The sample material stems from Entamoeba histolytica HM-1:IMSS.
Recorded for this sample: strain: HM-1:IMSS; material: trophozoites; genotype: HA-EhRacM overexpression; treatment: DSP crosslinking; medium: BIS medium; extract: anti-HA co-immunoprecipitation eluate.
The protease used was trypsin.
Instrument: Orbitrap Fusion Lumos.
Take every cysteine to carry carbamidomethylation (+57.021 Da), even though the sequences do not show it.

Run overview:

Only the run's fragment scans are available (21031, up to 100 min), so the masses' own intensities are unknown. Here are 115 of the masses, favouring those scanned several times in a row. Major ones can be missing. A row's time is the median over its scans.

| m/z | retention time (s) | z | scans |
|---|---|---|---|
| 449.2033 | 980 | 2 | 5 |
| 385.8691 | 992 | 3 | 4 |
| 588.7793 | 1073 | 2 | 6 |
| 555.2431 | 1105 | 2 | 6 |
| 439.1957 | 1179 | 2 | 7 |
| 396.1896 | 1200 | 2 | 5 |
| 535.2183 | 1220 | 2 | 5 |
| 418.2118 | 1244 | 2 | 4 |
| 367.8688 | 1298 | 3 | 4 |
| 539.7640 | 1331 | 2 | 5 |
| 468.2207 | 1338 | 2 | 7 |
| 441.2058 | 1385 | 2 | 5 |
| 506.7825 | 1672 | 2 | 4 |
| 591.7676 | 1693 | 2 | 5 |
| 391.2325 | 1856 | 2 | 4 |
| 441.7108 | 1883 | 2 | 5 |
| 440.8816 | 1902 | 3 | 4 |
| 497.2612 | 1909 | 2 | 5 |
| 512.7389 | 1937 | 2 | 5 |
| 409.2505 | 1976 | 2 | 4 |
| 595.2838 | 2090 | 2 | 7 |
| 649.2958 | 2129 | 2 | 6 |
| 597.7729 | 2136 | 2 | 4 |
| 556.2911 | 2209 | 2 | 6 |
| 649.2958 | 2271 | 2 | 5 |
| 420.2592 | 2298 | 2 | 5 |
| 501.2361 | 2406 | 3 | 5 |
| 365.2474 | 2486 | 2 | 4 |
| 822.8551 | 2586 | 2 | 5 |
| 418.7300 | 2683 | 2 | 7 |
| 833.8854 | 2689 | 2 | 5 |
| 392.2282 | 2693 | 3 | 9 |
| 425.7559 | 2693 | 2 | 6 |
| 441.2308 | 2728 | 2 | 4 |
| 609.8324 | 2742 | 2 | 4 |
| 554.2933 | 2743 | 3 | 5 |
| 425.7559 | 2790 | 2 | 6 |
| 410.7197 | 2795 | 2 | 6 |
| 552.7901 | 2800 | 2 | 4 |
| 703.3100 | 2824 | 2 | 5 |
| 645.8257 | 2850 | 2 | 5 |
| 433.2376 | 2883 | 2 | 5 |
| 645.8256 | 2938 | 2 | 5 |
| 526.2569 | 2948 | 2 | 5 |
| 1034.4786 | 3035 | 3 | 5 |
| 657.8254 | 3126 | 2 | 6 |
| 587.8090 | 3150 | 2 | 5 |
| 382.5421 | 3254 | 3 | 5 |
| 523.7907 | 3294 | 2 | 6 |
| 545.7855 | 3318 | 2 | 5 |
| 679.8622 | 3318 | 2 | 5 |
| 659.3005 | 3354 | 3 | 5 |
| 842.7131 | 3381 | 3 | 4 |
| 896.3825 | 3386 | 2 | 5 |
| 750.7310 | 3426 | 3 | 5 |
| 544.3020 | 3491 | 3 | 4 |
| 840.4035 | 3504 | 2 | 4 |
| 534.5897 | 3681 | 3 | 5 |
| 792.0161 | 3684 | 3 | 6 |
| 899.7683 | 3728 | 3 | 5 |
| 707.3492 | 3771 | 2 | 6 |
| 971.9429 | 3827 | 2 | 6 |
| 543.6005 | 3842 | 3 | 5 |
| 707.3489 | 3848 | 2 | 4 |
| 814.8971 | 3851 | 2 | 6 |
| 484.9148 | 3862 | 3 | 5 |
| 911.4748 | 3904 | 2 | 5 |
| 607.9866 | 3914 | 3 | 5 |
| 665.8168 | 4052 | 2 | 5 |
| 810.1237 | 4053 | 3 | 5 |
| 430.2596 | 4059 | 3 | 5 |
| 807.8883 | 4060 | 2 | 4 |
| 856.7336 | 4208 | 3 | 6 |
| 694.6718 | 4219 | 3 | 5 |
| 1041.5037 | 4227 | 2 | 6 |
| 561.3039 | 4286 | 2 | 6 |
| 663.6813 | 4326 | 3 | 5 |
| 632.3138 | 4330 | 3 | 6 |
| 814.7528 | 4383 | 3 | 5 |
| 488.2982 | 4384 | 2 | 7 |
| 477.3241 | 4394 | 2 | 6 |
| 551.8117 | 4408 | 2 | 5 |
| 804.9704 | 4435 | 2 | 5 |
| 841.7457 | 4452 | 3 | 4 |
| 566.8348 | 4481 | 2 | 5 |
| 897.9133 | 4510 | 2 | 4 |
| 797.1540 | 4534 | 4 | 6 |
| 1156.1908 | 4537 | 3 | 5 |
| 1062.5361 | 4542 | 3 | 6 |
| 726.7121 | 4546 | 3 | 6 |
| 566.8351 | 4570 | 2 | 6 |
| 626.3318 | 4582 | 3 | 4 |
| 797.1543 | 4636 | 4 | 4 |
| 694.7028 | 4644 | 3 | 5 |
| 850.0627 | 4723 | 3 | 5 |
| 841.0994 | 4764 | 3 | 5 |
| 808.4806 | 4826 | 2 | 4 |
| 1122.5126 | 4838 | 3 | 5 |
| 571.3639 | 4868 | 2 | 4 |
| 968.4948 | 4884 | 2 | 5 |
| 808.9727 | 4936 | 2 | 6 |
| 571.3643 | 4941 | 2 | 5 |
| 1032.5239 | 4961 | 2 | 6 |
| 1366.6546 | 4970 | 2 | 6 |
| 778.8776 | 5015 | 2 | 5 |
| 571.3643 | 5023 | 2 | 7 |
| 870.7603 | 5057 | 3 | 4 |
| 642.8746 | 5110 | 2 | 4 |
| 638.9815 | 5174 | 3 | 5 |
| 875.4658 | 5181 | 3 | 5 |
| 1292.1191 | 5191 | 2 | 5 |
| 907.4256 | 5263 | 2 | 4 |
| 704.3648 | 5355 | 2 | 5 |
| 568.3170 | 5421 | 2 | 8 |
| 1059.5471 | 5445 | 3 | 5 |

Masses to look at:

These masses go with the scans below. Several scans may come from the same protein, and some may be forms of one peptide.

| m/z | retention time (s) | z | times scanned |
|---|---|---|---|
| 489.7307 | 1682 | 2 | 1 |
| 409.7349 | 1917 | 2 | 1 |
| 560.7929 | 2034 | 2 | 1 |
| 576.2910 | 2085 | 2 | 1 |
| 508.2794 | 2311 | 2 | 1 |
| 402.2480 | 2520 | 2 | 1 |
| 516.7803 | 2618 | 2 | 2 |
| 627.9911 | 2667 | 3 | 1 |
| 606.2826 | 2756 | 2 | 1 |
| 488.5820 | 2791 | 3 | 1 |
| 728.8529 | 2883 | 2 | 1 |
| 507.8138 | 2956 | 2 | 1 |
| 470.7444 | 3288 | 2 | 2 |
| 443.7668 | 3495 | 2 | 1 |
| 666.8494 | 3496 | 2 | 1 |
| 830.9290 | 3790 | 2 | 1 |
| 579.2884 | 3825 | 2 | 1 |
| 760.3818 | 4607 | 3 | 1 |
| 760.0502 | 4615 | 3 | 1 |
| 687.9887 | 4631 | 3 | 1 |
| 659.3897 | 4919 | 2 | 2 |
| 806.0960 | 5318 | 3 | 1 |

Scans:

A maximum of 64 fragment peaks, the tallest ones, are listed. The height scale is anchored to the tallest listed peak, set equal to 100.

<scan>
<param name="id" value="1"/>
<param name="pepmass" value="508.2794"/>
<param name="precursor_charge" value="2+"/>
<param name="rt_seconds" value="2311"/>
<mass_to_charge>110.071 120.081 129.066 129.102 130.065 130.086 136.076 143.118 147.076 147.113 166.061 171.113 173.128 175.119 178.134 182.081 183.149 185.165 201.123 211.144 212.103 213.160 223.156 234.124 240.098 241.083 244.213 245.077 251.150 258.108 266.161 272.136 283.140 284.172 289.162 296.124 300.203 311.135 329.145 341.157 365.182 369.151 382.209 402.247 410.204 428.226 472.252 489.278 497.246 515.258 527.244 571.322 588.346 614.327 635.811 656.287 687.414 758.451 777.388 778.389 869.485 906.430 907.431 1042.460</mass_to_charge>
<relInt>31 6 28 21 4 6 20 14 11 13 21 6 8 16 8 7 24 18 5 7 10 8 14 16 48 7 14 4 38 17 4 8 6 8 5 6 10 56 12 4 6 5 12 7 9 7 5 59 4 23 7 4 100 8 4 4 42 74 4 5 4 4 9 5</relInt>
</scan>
Labelled peaks: {"y5": 588.346, "y7": 758.451, "y4": 489.278, "b3-H2O": 311.135, "b2-H2O": 240.098, "y6": 687.414, "b2": 258.108, "y1": 175.119, "int(AV-CO)": 143.118, "b3": 329.145, "b4-H2O": 410.204, "int(SL-CO)": 173.128, "y2-NH3": 272.136, "b2-NH3": 241.083, "y3": 402.247, "int(AV)": 171.113, "y4-NH3": 472.252, "int(SL)": 201.123, "y2": 289.162, "y8-NH3": 869.485, "y5-NH3": 571.322}
Putative peptide: EQAVVSLNR
Est. probability: 99%
Protein: Uncharacterized protein (EHI_155250, C4LW78)

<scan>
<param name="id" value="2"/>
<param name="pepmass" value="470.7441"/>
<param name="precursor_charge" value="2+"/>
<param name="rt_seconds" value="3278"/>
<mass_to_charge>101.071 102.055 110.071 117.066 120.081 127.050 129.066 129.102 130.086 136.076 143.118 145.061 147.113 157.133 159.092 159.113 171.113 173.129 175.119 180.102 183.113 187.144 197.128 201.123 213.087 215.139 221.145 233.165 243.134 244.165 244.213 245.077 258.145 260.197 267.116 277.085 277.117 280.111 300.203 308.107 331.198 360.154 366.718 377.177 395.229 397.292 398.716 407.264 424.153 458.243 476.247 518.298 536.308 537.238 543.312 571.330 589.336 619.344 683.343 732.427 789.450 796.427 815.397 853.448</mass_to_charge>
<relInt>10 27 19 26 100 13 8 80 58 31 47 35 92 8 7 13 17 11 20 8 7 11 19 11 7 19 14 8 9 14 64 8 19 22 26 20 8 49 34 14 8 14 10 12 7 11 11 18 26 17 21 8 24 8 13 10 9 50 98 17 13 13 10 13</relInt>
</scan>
Labelled peaks: {"Imm-F": 120.081, "y5": 683.343, "y1": 147.113, "y1-H2O": 129.102, "y1-NH3": 130.086, "y5-CH4SO": 619.344, "b2": 145.061, "Imm-E": 102.055, "int(M[+15.9949]EF)": 424.153, "a2": 117.066, "y4": 536.308, "y2": 260.197, "b3": 258.145, "y3": 407.264, "y6-CH4SO": 732.427, "y7-CH4SO": 789.450, "y6": 796.427, "y7": 853.448, "b2-H2O": 127.050, "y6^2+": 398.716, "y6-CH4SO^2+": 366.718, "int(IM[+15.9949]EF)": 537.238, "y4-H2O": 518.298}
Putative peptide: SGIM[+15.9949]EFIK
Est. probability: 99%
Protein: Uncharacterized protein (EHI_155250, C4LW78)

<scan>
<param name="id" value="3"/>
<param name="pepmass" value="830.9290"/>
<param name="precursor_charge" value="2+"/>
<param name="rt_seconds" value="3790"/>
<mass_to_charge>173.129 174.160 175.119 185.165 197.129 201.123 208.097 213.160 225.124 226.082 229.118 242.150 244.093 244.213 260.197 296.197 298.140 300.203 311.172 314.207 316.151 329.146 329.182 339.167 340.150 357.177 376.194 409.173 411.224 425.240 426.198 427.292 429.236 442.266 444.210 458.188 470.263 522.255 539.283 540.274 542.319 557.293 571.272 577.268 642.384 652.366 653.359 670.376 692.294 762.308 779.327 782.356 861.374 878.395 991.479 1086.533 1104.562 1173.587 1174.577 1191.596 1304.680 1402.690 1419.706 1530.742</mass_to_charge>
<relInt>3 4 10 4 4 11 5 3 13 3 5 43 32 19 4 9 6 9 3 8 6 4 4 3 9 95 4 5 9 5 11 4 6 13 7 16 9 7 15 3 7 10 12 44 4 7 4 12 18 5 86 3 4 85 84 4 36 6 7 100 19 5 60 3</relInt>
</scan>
Labelled peaks: {"y11": 1191.596, "b3": 357.177, "y7": 779.327, "y8": 878.395, "y9": 991.479, "y13": 1419.706, "y5": 577.268, "b2": 242.150, "y10": 1104.562, "int(QD)": 244.093, "y12": 1304.680, "y6": 692.294, "b5-H2O": 539.283, "b2-NH3": 225.124, "a4": 442.266, "b6": 670.376, "int(IS)": 201.123, "y1": 175.119, "b5": 557.293, "int(ISL-H2O)": 296.197, "b4": 470.263, "b3-NH3": 340.150, "int(ISL)": 314.207, "b6-H2O": 652.366, "int(QDIS)": 444.210, "y11-NH3": 1174.577, "int(DIS-H2O)": 298.140, "int(DISL)": 429.236, "y11-H2O": 1173.587, "int(DIS)": 316.151, "y13-NH3": 1402.690, "int(DI)": 229.118, "y7-NH3": 762.308, "int(LV-CO)": 185.165, "a3": 329.182, "y8-NH3": 861.374, "a6": 642.384, "int(ISLL)": 427.292, "y3": 376.194, "int(IS-CO)": 173.129, "b3-H2O": 339.167, "y14-NH3": 1530.742, "int(LV)": 213.160}
Putative peptide: IQDISLLVSDSNSNR
Est. probability: 99%
Protein: Uncharacterized protein (EHI_155250, C4LW78)

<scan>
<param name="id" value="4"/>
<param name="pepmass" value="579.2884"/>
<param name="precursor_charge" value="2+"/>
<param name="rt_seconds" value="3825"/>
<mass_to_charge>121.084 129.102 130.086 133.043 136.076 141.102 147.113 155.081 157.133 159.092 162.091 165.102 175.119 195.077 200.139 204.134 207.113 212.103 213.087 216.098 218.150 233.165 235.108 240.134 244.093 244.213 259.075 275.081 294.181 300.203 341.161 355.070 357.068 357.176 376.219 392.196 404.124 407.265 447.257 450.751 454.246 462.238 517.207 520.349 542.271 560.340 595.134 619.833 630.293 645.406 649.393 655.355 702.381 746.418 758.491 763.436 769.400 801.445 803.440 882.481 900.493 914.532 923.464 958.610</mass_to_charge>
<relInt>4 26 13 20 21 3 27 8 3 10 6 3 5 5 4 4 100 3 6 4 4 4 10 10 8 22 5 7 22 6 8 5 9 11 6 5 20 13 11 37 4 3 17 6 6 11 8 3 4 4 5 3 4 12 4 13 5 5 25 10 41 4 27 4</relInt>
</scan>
Labelled peaks: {"a2": 207.113, "y1": 147.113, "y7": 923.464, "y1-H2O": 129.102, "y2": 294.181, "int(CNE)": 404.124, "Imm-C(cam)": 133.043, "int(CNEI)": 517.207, "y6": 763.436, "y3": 407.265, "y1-NH3": 130.086, "int(NEI)": 357.176, "b2": 235.108, "y4": 520.349, "y5": 649.393, "y7^2+": 462.238}
Putative peptide: SFCNEIIFK
Est. probability: 99%
Protein: Uncharacterized protein (EHI_155250, C4LW78)
Probably mixed in: GSIPGWLAGTAK, 2+, precursor 579.32. Ions: y2 218.150, y4 376.219, y5 447.257, y6 560.340, y7 746.418, y8 803.440, y9 900.493

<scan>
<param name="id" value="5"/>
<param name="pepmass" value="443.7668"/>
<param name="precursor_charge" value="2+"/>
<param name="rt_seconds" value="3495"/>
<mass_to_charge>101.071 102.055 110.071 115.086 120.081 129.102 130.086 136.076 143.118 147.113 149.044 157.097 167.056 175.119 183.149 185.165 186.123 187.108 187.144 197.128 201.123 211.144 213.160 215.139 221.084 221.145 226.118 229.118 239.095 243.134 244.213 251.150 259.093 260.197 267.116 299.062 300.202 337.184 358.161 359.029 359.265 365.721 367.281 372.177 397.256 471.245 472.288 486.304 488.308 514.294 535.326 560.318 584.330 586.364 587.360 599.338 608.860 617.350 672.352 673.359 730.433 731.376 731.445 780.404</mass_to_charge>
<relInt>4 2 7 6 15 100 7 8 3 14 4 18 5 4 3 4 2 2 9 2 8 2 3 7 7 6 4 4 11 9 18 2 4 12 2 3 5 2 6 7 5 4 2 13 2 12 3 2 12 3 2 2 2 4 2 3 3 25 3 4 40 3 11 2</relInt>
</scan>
Labelled peaks: {"a2": 129.102, "y6": 730.433, "y5": 617.350, "b2": 157.097, "y1": 147.113, "int(LEE)": 372.177, "int(VLEE)": 471.245, "y4": 488.308, "y2": 260.197, "int(LE)": 243.134, "int(EV-CO)": 201.123, "int(LE-CO)": 215.139, "y1-NH3": 130.086, "int(EEV)": 358.161, "y3": 359.265, "y6^2+": 365.721, "int(VL-CO)": 185.165, "int(EV)": 229.118, "int(EE)": 259.093, "y5-H2O": 599.338, "int(VL)": 213.160, "Imm-E": 102.055}
Putative peptide: GVLEEVIK
Est. probability: 80%
Runners-up: GVIEEVIK [15%]
Mass alone cannot separate the I and L versions.
Protein: Uncharacterized protein (EHI_155250, C4LW78)

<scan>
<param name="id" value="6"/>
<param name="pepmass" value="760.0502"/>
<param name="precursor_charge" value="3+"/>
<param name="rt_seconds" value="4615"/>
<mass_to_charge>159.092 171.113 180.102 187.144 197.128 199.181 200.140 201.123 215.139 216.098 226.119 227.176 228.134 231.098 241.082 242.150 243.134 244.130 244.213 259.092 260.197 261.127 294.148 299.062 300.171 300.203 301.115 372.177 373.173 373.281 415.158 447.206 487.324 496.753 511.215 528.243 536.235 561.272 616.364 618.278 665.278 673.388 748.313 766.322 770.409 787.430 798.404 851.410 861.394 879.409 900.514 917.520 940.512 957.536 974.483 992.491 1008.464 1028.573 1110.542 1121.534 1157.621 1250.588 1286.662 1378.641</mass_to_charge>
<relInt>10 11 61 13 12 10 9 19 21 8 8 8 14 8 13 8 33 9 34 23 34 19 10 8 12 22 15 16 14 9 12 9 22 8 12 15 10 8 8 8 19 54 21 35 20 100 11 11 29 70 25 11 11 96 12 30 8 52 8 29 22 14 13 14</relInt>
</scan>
Labelled peaks: {"y7": 787.430, "y9": 957.536, "b7": 879.409, "y6": 673.388, "y10": 1028.573, "b6": 766.322, "y2": 260.197, "int(LE)": 243.134, "b8": 992.491, "b7-H2O": 861.394, "b9": 1121.534, "y8": 900.514, "int(EE)": 259.092, "y4": 487.324, "y11": 1157.621, "b6-H2O": 748.313, "int(TI)": 215.139, "y7-NH3": 770.409, "b5": 665.278, "int(LEE)": 372.177, "int(NGE)": 301.115, "int(LN)": 228.134, "b10": 1250.588, "b3": 373.173, "b12": 1378.641, "y3^2+": 187.144, "y12": 1286.662, "int(EE-H2O)": 241.082, "int(TI-H2O)": 197.128, "y5-NH3^2+": 300.171, "int(NGEN)": 415.158, "b8-H2O": 974.483, "y9-NH3": 940.512, "a7": 851.410, "int(GL)": 171.113, "b4": 536.235, "int(IL-CO)": 199.181, "b2": 244.130, "y3": 373.281, "int(LN-CO)": 200.140, "int(AGL)": 242.150, "b8^2+": 496.753, "int(ET)": 231.098, "b9^2+": 561.272, "b2-H2O": 226.119, "int(IL)": 227.176, "y5": 616.364}
Putative peptide: DKEYETILEEAGLNGENIIK
Est. probability: 99%
Protein: Uncharacterized protein (EHI_155250, C4LW78)

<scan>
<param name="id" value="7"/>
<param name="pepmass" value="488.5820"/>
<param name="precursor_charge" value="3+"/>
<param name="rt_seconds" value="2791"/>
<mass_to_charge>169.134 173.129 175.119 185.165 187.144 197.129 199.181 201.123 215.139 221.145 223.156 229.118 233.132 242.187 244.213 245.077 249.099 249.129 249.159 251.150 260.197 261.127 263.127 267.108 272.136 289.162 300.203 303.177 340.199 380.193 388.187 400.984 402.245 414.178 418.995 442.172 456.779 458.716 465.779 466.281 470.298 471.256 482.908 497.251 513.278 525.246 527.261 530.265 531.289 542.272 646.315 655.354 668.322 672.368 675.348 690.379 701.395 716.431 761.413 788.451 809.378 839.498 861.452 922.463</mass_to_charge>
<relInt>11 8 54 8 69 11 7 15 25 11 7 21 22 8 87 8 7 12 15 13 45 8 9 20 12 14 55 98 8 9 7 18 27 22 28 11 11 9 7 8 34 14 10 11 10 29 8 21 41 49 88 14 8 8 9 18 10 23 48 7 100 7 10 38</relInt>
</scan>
Labelled peaks: {"y6": 809.378, "y5": 646.315, "y1": 175.119, "b4": 542.272, "y4": 531.289, "y7": 922.463, "b4-NH3": 525.246, "y3": 402.245, "int(FEH)": 414.178, "y8^2+": 530.265, "y2": 289.162, "b5": 655.354, "y2-NH3": 272.136, "y4-H2O": 513.278, "precursor-NH3^3+": 482.908, "b4-NH3^2+": 263.127, "int(EHL)": 380.193, "b7-NH3^2+": 458.716, "int(FEHL)": 527.261, "y10^2+": 668.322, "b3-NH3": 388.187}
Putative peptide: KFEHLYDEINR
Est. probability: 99%
Protein: Uncharacterized protein (EHI_155250, C4LW78)

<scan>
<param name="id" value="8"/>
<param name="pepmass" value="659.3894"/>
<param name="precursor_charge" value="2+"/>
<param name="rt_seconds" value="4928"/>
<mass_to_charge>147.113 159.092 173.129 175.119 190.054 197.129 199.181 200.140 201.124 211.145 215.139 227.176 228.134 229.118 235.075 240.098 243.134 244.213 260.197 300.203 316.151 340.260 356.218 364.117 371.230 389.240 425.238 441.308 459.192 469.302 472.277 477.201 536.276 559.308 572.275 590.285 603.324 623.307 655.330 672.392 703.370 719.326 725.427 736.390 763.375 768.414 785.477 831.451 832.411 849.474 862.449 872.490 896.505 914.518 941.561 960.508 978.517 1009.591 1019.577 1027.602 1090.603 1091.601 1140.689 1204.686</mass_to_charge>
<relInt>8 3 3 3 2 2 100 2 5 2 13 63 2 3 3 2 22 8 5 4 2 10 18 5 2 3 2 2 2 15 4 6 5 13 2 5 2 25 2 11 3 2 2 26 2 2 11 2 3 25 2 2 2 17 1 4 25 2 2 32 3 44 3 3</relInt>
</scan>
Labelled peaks: {"a2": 199.181, "b2": 227.176, "y9": 1091.601, "y9-CH4SO": 1027.602, "y6": 736.390, "y7": 849.474, "y8": 978.517, "y5": 623.307, "int(LE)": 243.134, "int(ILE)": 356.218, "y8-CH4SO": 914.518, "b4": 469.302, "int(LE-CO)": 215.139, "y5-CH4SO": 559.308, "y7-CH4SO": 785.477, "y6-CH4SO": 672.392, "b3": 340.260, "y1": 147.113, "int(ISM[+15.9949]E)": 477.201, "y4": 536.276, "y2": 260.197, "int(IS)": 201.124, "int(SM[+15.9949]E)": 364.117, "y8-H2O": 960.508, "y4-CH4SO": 472.277, "int(IS-CO)": 173.129, "y10": 1204.686, "y3": 389.240, "y10-CH4SO": 1140.689, "int(SM[+15.9949])": 235.075, "a4": 441.308, "y7^2+": 425.238, "y3-H2O": 371.230}
Putative peptide: IILEIISM[+15.9949]ELK
Est. probability: 99%
Protein: Uncharacterized protein (EHI_155250, C4LW78)

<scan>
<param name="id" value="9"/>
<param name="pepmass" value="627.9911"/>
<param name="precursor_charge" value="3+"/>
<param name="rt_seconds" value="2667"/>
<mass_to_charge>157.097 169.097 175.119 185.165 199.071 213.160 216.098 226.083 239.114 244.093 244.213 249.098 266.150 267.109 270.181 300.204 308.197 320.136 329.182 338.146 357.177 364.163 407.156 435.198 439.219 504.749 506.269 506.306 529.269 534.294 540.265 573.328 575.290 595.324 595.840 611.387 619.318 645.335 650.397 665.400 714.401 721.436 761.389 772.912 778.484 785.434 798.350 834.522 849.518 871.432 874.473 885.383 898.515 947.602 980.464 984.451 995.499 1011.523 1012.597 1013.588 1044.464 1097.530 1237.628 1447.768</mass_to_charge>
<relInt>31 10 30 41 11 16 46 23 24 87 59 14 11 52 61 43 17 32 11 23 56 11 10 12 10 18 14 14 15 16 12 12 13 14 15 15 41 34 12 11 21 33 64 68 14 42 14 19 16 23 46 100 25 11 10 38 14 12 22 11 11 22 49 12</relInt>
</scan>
Labelled peaks: {"y14^2+": 772.912, "y7": 761.389, "b2": 267.109, "y11": 1237.628, "y8": 874.473, "y11^2+": 619.318, "b6": 645.335, "b3-H2O": 320.136, "y1": 175.119, "a2": 239.114, "b3": 338.146, "b8": 871.432, "b9^2+": 504.749, "int(PPI)": 308.197, "int(PPIPE)": 534.294, "b2-H2O": 249.098, "y9^2+": 506.269, "y5": 575.290, "b4": 435.198, "y13": 1447.768, "int(APP)": 266.150, "int(PEH)": 364.163}
Putative peptide: HEAPPIPEHLSVNASQR
Est. probability: 99%
Protein: Uncharacterized protein (EHI_068650, C4LU55)

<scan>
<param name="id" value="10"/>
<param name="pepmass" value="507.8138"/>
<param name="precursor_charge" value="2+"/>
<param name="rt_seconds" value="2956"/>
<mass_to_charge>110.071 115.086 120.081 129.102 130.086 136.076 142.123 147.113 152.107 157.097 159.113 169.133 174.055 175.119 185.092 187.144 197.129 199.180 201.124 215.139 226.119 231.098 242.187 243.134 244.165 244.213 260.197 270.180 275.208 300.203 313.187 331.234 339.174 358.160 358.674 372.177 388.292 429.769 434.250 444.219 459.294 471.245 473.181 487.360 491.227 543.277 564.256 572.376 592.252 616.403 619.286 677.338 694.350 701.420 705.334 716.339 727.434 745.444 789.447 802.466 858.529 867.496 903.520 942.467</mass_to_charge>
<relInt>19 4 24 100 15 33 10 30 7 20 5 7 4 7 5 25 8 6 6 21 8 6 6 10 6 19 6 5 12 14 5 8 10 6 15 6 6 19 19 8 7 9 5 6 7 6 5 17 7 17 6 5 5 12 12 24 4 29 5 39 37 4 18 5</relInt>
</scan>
Labelled peaks: {"a2": 129.102, "y7": 858.529, "y1": 147.113, "y6": 745.444, "b2": 157.097, "y7^2+": 429.769, "y5": 616.403, "y1-NH3": 130.086, "y2": 275.208, "int(VLEE)": 471.245, "y4": 487.360, "int(EEV)": 358.160, "y3": 388.292, "a3": 242.187, "int(LEE)": 372.177, "b3": 270.180, "y6-H2O": 727.434}
Putative peptide: GVLEEVIKK
Est. probability: 99%
Protein: Uncharacterized protein (EHI_155250, C4LW78)
Probably mixed in: LTTEIQALK, 2+, precursor 508.80. Ions: b2 215.139, y2 260.197, y3 331.234, y4 459.294, y5 572.376, y6 701.420, y7 802.466, y8 903.520

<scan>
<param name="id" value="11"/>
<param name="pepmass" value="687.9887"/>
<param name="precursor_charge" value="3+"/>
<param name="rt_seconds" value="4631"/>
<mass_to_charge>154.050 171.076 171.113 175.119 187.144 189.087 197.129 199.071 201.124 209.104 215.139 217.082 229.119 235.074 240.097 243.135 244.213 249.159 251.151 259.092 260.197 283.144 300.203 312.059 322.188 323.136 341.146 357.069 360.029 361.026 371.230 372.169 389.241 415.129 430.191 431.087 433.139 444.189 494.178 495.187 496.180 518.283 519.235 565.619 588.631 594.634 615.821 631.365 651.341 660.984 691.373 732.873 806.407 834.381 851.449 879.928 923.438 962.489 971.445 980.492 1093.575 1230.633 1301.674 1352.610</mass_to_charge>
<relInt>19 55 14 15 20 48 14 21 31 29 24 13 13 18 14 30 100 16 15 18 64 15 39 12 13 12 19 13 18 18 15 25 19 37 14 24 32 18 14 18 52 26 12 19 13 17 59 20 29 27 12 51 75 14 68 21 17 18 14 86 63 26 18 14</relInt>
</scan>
Labelled peaks: {"y8": 980.492, "y13^2+": 806.407, "y7": 851.449, "y2": 260.197, "y9": 1093.575, "y10^2+": 615.821, "y12^2+": 732.873, "a2": 189.087, "b4-H2O": 433.139, "int(LE)": 243.135, "int(AH)": 209.104, "y11^2+": 651.341, "y10": 1230.633, "y4": 518.283, "int(YAH)": 372.169, "int(LE-CO)": 215.139, "b2-H2O": 199.071, "y14^2+": 879.928, "y5": 631.365, "y3": 389.241, "int(EE)": 259.092, "y11": 1301.674, "int(SM[+15.9949])": 235.074, "y8-H2O": 962.489, "y15^2+": 923.438, "int(HL)": 251.151, "y3-H2O": 371.230, "b2": 217.082, "int(AHL)": 322.188, "int(FYAH)": 519.235}
Putative peptide: ESSM[+15.9949]FYAHLEGYIEEIK
Est. probability: 99%
Protein: Uncharacterized protein (EHI_155250, C4LW78)

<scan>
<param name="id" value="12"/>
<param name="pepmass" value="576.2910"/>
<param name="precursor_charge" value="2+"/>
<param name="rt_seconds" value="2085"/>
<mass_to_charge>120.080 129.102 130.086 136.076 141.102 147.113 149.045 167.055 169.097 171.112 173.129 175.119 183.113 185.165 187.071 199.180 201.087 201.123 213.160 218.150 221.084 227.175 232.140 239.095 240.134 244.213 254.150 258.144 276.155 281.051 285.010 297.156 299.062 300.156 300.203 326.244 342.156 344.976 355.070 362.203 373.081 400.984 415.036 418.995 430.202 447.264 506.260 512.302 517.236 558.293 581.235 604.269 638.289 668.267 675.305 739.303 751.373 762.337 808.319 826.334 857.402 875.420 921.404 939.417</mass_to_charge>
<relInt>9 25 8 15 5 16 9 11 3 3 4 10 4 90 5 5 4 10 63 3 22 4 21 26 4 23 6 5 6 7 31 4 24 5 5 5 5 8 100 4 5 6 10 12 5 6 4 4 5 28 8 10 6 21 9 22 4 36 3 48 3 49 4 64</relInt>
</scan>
Labelled peaks: {"a2": 185.165, "y9": 939.417, "b2": 213.160, "y9-CH4SO": 875.420, "y8": 826.334, "y8-CH4SO": 762.337, "y7": 739.303, "y2": 232.140, "y6": 668.267, "y1": 175.119, "y6-CH4SO": 604.269, "y7-CH4SO": 675.305, "y5": 581.235, "y4-CH4SO": 430.202, "y5-CH4SO": 517.236, "b3": 326.244, "y9-H2O": 921.404, "y8-H2O": 808.319}
Putative peptide: VILSASSM[+15.9949]DGR
Est. probability: 99%
Protein: Translation initiation factor eIF2B subunit delta (EHI_042980, C4M666)

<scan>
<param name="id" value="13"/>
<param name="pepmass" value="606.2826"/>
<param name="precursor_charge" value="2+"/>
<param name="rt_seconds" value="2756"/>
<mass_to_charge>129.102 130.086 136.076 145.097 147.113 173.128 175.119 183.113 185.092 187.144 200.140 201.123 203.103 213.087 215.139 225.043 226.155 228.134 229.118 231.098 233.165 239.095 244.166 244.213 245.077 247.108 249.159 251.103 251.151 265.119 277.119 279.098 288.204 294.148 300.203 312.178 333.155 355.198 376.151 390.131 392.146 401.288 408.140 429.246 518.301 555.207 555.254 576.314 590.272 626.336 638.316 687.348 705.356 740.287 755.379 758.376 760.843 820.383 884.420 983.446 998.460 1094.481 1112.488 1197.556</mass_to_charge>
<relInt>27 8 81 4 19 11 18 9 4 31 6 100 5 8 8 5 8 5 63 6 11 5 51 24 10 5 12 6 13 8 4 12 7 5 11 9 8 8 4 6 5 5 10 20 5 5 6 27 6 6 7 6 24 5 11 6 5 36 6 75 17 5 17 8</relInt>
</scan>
Labelled peaks: {"a2": 201.123, "Imm-Y": 136.076, "y8": 983.446, "b2": 229.118, "y2": 244.166, "y7": 820.383, "y1-H2O": 129.102, "y5": 576.314, "y6": 705.356, "y4": 429.246, "y1": 147.113, "y9": 1112.488, "int(YD)": 279.098, "int(EYD)": 408.140, "int(DE)": 245.077, "y1-NH3": 130.086, "y2-H2O": 226.155, "int(FGQ)": 333.155, "y3-NH3": 355.198, "int(EYD-H2O)": 390.131, "int(YD-CO)": 251.103, "y6-H2O": 687.348, "y9-H2O": 1094.481, "int(DEF)": 392.146, "int(YDEF)": 555.207, "int(EF)": 277.119}
Putative peptide: VEYDEFGQPK
Est. probability: 99%
Protein: Uncharacterized protein (EHI_068650, C4LU55)

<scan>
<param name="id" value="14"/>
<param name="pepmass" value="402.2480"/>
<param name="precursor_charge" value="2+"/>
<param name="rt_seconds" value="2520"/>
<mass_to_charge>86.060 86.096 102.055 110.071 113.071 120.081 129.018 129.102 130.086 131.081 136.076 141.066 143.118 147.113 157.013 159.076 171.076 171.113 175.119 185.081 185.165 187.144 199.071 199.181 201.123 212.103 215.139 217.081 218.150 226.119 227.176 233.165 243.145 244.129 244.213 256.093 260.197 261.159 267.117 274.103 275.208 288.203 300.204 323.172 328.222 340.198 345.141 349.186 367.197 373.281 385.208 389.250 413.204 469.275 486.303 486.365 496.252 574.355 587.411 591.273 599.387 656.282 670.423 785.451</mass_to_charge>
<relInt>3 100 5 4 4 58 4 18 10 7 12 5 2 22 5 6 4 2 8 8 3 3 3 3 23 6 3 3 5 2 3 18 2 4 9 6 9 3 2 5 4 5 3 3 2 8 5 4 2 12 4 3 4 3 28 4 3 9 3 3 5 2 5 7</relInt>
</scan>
Labelled peaks: {"Imm-L/I": 86.096, "y1": 147.113, "y1-H2O": 129.102, "y3": 373.281, "y1-NH3": 130.086, "y2": 260.197, "a1": 102.055, "y4": 486.365, "b4-H2O": 413.204, "b2-H2O": 199.071, "y5": 587.411, "b2": 217.081, "int(TIL)": 328.222}
Putative peptide: ESTILIK
Est. probability: 80%
Runners-up: ESTLLLK [5%]; other [15%]
Mass alone cannot separate the I and L versions.
Protein: Uncharacterized protein (EHI_155250, C4LW78)
Probably mixed in: FIGTDALPNKK, 3+, precursor 401.90. Ions: b2 261.159, y2 275.208, y3 389.250, y4 486.303, y5 599.387, y6 670.423, y7 785.451

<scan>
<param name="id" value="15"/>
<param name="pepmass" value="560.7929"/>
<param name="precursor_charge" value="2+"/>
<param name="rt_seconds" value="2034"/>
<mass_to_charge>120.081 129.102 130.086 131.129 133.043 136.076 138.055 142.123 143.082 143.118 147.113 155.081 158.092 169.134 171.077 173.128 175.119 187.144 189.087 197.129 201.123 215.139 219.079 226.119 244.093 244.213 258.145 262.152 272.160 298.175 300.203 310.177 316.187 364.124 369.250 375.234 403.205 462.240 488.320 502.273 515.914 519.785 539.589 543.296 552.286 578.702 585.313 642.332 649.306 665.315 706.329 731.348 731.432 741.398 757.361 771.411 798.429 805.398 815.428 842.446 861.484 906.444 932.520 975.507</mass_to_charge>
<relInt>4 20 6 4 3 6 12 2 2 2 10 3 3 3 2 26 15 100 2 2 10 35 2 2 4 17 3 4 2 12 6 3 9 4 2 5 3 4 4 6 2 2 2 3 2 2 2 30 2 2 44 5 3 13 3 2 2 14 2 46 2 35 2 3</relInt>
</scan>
Labelled peaks: {"a2": 187.144, "y8-CH4SO": 842.446, "y6": 706.329, "b2": 215.139, "y8": 906.444, "y6-CH4SO": 642.332, "int(TV-CO)": 173.128, "y1": 175.119, "y7": 805.398, "y7-CH4SO": 741.398, "b3-H2O": 298.175, "int(TV)": 201.123, "b3": 316.187, "y4": 502.273, "y7^2+": 403.205, "y1-NH3": 158.092, "int(TVG)": 258.145, "y5-CH4SO": 585.313, "b2-H2O": 197.129, "y5": 649.306}
Putative peptide: TITVGM[+15.9949]NNVR
Est. probability: 99%
Protein: Translation initiation factor eIF2B subunit delta (EHI_042980, C4M666)

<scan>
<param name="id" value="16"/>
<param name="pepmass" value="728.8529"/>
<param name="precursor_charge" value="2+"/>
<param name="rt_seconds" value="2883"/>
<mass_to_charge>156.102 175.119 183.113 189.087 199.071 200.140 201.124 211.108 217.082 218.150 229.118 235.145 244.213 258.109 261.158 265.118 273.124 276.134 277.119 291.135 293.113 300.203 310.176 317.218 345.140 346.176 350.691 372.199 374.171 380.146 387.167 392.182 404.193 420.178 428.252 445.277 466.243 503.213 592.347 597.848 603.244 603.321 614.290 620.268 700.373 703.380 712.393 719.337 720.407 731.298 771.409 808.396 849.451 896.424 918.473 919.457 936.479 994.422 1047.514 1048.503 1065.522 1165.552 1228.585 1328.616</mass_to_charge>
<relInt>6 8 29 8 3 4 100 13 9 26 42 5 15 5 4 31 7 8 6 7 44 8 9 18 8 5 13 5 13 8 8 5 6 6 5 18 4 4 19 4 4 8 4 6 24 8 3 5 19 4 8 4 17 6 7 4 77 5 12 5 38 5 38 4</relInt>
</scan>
Labelled peaks: {"a2": 201.124, "y8": 936.479, "int(YE)": 293.113, "b2": 229.118, "y10": 1228.585, "y9": 1065.522, "int(YE-CO)": 265.118, "y2": 218.150, "y6": 720.407, "y5": 592.347, "y3": 317.218, "y4": 445.277, "y7": 849.451, "b2-H2O": 211.108, "b3-H2O": 374.171, "y9-H2O": 1047.514, "int(ES)": 217.082, "int(YES)": 380.146, "y6-NH3": 703.380, "int(ES-CO)": 189.087, "int(QF)": 276.134, "int(SEQ)": 345.140, "y8-H2O": 918.473, "int(QFQ)": 404.193, "y4-NH3": 428.252, "b3": 392.182, "y9-NH3": 1048.503, "int(EQ)": 258.109, "b8-H2O": 994.422, "y8-NH3": 919.457, "b4-H2O": 503.213, "y2-H2O": 200.140, "int(ES-H2O)": 199.071}
Putative peptide: EVYESEQFQVAK
Est. probability: 99%
Protein: Uncharacterized protein (EHI_068650, C4LU55)

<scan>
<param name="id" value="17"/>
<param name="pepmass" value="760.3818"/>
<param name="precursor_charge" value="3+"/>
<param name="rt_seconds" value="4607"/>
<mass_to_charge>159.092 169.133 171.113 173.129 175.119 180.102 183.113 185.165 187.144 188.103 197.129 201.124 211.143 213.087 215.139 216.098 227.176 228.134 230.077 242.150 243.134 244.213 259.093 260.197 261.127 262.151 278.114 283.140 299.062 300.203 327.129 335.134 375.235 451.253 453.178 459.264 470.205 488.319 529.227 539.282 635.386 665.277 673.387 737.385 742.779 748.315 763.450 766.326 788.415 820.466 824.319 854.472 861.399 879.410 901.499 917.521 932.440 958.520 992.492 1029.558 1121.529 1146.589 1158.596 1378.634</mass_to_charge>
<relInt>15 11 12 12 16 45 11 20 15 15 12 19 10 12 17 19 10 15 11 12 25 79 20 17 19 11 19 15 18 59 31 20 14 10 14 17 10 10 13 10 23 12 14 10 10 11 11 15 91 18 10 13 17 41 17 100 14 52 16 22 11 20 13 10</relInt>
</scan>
Relative to scan 6, this peptide measures about 0.99 Da heavier. Recurring here: that scan's b6, b7, b8, b9, b12, y2, y3^2+ and y6. Moved by the same mass: scan 6's y7 to 788.415, y8 to 901.499, y9 to 958.520, y10 to 1029.558, y11 to 1158.596.
Labelled peaks: {"y7": 788.415, "y9": 958.520, "b7": 879.410, "y10": 1029.558, "b7-H2O": 861.399, "y2": 260.197, "y8": 901.499, "b8": 992.492, "y3^2+": 187.144, "b6": 766.326, "y6": 673.387, "y11": 1158.596, "int(AGL)": 242.150, "b5": 665.277, "b6-H2O": 748.315, "b9": 1121.529, "b12": 1378.634, "y8^2+": 451.253}
Putative peptide: DKEYETILEEAGLN[+0.9840]GENIIK
Est. probability: 98%
Protein: Uncharacterized protein (EHI_155250, C4LW78)

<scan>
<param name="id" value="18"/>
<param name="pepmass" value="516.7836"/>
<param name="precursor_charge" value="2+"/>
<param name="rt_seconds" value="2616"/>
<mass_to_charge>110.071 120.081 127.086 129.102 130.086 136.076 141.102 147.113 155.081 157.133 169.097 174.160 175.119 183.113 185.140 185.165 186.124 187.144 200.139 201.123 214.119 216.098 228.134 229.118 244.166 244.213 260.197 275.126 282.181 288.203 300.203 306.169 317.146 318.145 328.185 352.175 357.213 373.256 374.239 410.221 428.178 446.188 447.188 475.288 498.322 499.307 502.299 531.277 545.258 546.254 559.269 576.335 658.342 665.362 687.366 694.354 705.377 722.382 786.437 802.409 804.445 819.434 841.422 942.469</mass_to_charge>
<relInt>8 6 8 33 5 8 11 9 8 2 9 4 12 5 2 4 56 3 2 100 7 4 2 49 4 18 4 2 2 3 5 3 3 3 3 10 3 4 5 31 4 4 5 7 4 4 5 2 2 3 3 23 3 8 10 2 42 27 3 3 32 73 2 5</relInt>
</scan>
Labelled peaks: {"a2": 201.123, "b2": 229.118, "y6": 705.377, "y1-H2O": 129.102, "y7": 804.445, "y5": 576.335, "y6-H2O": 687.366, "y1": 147.113, "y4": 475.288, "y1-NH3": 130.086, "y3": 374.239, "y2": 260.197, "int(ETTN)": 446.188, "int(TN)": 216.098, "b3": 328.185, "int(TTN)": 317.146, "y7-H2O": 786.437, "y3-NH3": 357.213, "int(NI-CO)": 200.139, "int(NI)": 228.134}
Putative peptide: DLVETTNIK
Est. probability: 99%
Protein: Uncharacterized protein (EHI_155250, C4LW78)
Probably mixed in: NVPGYEVVR, 2+, precursor 516.78. Ions: y1 175.119, b2 214.119, y3 373.256, y4 502.299, y5 665.362, y6 722.382, y7 819.434

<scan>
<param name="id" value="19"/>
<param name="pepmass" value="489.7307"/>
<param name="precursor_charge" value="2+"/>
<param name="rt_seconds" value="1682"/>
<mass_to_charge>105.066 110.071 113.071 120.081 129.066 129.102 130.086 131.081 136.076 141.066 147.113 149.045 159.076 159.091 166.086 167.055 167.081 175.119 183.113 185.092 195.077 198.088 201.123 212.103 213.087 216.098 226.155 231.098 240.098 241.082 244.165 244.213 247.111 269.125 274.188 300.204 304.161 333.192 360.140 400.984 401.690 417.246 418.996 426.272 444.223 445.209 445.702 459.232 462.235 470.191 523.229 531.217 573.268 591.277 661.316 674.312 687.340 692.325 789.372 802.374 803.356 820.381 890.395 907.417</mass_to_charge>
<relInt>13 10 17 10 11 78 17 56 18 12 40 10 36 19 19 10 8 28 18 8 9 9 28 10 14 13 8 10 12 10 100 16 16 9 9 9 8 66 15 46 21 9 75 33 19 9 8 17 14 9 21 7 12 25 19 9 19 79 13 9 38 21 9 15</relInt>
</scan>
Labelled peaks: {"y5": 692.325, "y1-H2O": 129.102, "y2": 333.192, "a2": 131.081, "y1": 147.113, "y6-NH3": 803.356, "b2": 159.076, "y4": 591.277, "y6-H2O^2+": 401.690, "y6": 820.381, "Imm-W": 159.091, "y3-H2O": 444.223, "y1-NH3": 130.086, "y7": 907.417, "int(TEE)": 360.140, "y3": 462.235, "y4-H2O": 573.268, "b2-H2O": 141.066, "y6-H2O": 802.374, "b3-H2O": 269.125, "y7-NH3": 890.395, "y5-H2O": 674.312, "y3-NH3": 445.209, "y7-NH3^2+": 445.702}
Putative peptide: ASQTEEWK
Est. probability: 99%
Protein: Uncharacterized protein (EHI_068650, C4LU55)

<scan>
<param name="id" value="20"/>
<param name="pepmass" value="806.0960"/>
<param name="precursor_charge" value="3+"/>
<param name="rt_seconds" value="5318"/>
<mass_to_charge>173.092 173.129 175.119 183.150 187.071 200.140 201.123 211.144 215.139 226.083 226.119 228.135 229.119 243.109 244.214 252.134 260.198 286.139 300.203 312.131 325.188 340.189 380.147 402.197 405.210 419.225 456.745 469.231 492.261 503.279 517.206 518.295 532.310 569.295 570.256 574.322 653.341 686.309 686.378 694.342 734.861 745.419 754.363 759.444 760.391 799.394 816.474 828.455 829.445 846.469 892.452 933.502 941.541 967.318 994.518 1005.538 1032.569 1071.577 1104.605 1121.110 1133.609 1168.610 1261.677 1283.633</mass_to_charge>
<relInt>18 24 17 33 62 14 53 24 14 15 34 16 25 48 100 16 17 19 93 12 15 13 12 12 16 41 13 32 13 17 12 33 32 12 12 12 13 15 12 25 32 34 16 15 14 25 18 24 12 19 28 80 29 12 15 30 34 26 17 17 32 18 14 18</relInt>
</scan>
Labelled peaks: {"y9": 933.502, "b2": 243.109, "y4": 419.225, "y10": 1032.569, "y5": 532.310, "y11": 1133.609, "b7": 799.394, "y8-H2O": 828.455, "y8": 846.469, "y3-NH3^2+": 173.092, "b6": 686.309, "y7": 759.444, "b2-NH3": 226.083, "y12": 1261.677, "y4-NH3": 402.197, "y8-NH3": 829.445, "b3-H2O": 312.131}
Putative peptide: NQSIENIIATAQTVSSNIIGSQK
Est. probability: 99%
Protein: Translation initiation factor eIF2B subunit delta (EHI_042980, C4M666)

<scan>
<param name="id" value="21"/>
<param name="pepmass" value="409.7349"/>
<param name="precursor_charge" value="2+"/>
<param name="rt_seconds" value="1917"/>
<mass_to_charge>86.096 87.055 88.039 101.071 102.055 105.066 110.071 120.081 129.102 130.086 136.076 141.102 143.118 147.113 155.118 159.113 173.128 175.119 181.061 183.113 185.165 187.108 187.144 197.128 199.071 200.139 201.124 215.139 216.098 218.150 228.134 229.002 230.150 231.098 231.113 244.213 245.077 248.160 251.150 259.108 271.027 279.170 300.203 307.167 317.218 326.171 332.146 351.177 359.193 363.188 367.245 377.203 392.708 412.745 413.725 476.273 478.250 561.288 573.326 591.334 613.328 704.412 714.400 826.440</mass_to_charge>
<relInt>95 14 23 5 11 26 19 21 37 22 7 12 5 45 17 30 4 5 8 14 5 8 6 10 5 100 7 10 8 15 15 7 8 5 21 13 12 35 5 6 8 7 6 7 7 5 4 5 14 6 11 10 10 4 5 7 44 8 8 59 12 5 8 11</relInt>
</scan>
Labelled peaks: {"a2": 200.139, "Imm-L/I": 86.096, "y5": 591.334, "y1": 147.113, "y4": 478.250, "y1-H2O": 129.102, "y2": 248.160, "y1-NH3": 130.086, "y4-NH3^2+": 231.113, "b2": 228.134, "y3-H2O": 359.193, "a1": 87.055, "Imm-E": 102.055, "int(IT)": 215.139, "y3": 377.203, "int(IT-H2O)": 197.128, "y2-H2O": 230.150, "y5-H2O": 573.326, "int(IT-CO)": 187.144, "int(TE)": 231.098, "y6": 704.412, "int(TET)": 332.146}
Putative peptide: NIITETK
Est. probability: 99%
Protein: Uncharacterized protein (EHI_155250, C4LW78)
Probably mixed in: SQSVNVHLSEK, 3+, precursor 409.88. Ions: b2 216.098, y3 363.188, y4 476.273, y5 613.328, y7 826.440

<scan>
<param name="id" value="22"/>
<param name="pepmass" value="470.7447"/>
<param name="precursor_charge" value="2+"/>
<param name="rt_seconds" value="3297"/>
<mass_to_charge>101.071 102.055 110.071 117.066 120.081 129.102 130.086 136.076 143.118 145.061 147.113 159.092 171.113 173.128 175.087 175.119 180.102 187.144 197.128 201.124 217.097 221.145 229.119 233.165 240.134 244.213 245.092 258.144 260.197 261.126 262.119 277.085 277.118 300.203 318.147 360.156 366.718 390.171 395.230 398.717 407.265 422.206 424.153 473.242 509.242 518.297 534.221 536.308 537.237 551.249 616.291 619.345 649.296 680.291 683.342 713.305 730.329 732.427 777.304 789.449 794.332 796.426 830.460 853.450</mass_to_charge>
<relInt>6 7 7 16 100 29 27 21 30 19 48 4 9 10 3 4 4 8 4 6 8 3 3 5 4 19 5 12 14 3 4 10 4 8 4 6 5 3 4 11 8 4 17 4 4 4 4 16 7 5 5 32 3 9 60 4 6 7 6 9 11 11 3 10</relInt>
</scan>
Same precursor as scan 2 and at about the same time. Shared peaks include that scan's y1, y2, y3, y4, y5, y6, y6^2+ and y7.
Labelled peaks: {"Imm-F": 120.081, "y5": 683.342, "y1": 147.113, "y5-CH4SO": 619.345, "int(GI-CO)": 143.118, "y1-H2O": 129.102, "y1-NH3": 130.086, "b2": 145.061, "int(M[+15.9949]EF)": 424.153, "a2": 117.066, "y4": 536.308, "y2": 260.197, "b3": 258.144, "y6": 796.426, "y6^2+": 398.717, "int(M[+15.9949]E)": 277.085, "y7": 853.450, "y7-CH4SO": 789.449, "int(GI)": 171.113, "y3": 407.265, "y6-CH4SO": 732.427, "int(IM[+15.9949]EF)": 537.237, "Imm-E": 102.055, "y6-CH4SO^2+": 366.718, "y4-H2O": 518.297, "b5": 534.221, "int(EF)": 277.118, "int(GIM[+15.9949])": 318.147, "b3-H2O": 240.134, "int(IM[+15.9949])": 261.126, "int(IM[+15.9949]E)": 390.171}
Putative peptide: SGIM[+15.9949]EFIK
Est. probability: 99%
Protein: Uncharacterized protein (EHI_155250, C4LW78)

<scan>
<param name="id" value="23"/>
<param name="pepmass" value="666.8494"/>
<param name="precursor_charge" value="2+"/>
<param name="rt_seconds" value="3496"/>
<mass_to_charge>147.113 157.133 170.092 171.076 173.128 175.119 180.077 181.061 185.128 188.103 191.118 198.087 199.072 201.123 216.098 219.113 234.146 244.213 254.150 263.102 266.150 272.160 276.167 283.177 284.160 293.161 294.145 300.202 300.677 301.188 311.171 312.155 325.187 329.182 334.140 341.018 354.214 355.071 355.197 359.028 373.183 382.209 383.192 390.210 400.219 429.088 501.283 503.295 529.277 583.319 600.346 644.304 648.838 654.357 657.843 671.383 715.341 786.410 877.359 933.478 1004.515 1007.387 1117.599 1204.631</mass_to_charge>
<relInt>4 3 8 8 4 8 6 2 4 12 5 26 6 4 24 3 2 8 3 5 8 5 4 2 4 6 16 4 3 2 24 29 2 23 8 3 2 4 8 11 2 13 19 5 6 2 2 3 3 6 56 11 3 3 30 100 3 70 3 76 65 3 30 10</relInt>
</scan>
Labelled peaks: {"y6": 671.383, "y8": 933.478, "y7": 786.410, "y9": 1004.515, "y5": 600.346, "precursor-H2O^2+": 657.843, "y10": 1117.599, "b3-NH3": 312.155, "b2-H2O": 198.087, "b2": 216.098, "b3-H2O": 311.171, "b3": 329.182, "b4-NH3": 383.192, "b4-H2O": 382.209, "a2": 188.103, "b6-H2O": 644.304, "y11": 1204.631, "int(AFD)": 334.140, "y1": 175.119, "y5-NH3": 583.319, "b2-NH3": 199.072, "b4": 400.219, "y3": 390.210, "int(FD)": 263.102, "int(AF-CO)": 191.118, "int(SLA)": 272.160, "y2": 276.167, "int(SL)": 201.123, "int(SL-CO)": 173.128, "int(LA)": 185.128, "int(LA-CO)": 157.133, "y6-NH3": 654.357, "b5-H2O": 529.277, "int(AF)": 219.113, "y4": 503.295, "b7-H2O": 715.341, "int(SLA-H2O)": 254.150, "y3-NH3": 373.183, "a3": 301.188, "int(PIN)": 325.187}
Putative peptide: QSLAFDAPINTR
Est. probability: 99%
Protein: Translation initiation factor eIF2B subunit delta (EHI_042980, C4M666)

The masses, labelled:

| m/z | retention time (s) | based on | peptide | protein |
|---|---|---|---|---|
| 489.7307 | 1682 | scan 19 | ASQTEEWK | Uncharacterized protein (C4LU55) |
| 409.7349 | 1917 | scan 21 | NIITETK | Uncharacterized protein (C4LW78) |
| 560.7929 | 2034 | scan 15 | TITVGM[+15.9949]NNVR | Translation initiation factor eIF2B subunit delta (C4M666) |
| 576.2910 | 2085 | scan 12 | VILSASSM[+15.9949]DGR | Translation initiation factor eIF2B subunit delta (C4M666) |
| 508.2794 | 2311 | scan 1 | EQAVVSLNR | Uncharacterized protein (C4LW78) |
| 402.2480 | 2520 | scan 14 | ESTILIK (I or L uncertain) | Uncharacterized protein (C4LW78) |
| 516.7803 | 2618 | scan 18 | DLVETTNIK | Uncharacterized protein (C4LW78) |
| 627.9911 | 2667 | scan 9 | HEAPPIPEHLSVNASQR | Uncharacterized protein (C4LU55) |
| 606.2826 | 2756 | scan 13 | VEYDEFGQPK | Uncharacterized protein (C4LU55) |
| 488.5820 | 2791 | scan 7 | KFEHLYDEINR | Uncharacterized protein (C4LW78) |
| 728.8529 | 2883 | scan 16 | EVYESEQFQVAK | Uncharacterized protein (C4LU55) |
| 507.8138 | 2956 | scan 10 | GVLEEVIKK | Uncharacterized protein (C4LW78) |
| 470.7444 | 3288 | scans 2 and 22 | SGIM[+15.9949]EFIK | Uncharacterized protein (C4LW78) |
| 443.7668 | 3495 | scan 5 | GVLEEVIK (I or L uncertain) | Uncharacterized protein (C4LW78) |
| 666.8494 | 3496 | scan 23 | QSLAFDAPINTR | Translation initiation factor eIF2B subunit delta (C4M666) |
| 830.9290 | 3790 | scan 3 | IQDISLLVSDSNSNR | Uncharacterized protein (C4LW78) |
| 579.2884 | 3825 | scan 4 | SFCNEIIFK | Uncharacterized protein (C4LW78) |
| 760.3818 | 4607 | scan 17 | DKEYETILEEAGLN[+0.9840]GENIIK | Uncharacterized protein (C4LW78) |
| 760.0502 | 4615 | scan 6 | DKEYETILEEAGLNGENIIK | Uncharacterized protein (C4LW78) |
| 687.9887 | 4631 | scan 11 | ESSM[+15.9949]FYAHLEGYIEEIK | Uncharacterized protein (C4LW78) |
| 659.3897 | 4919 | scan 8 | IILEIISM[+15.9949]ELK | Uncharacterized protein (C4LW78) |
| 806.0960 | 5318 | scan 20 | NQSIENIIATAQTVSSNIIGSQK | Translation initiation factor eIF2B subunit delta (C4M666) |

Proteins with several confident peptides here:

- Scans 1, 2, 3, 4, 5, 6, 7, 8, 10, 11, 14, 17, 18, 21 and 22: 13 peptides of Uncharacterized protein (EHI_155250, C4LW78). These scans cover residues 9-32, 53-61, 77-100, 140-148, 156-162, 167-177, 187-194, 206-214, 220-239 and 335-345 of its 351 residues.
- Scans 9, 13, 16 and 19: 4 peptides of Uncharacterized protein (EHI_068650, C4LU55). These scans cover residues 84-100, 246-253, 265-276 and 396-405 of its 434 residues.
- Scans 12, 15, 20 and 23: 4 peptides of Translation initiation factor eIF2B subunit delta (EHI_042980, C4M666). These scans cover residues 75-86, 274-283, 290-312 and 405-415 of its 510 residues.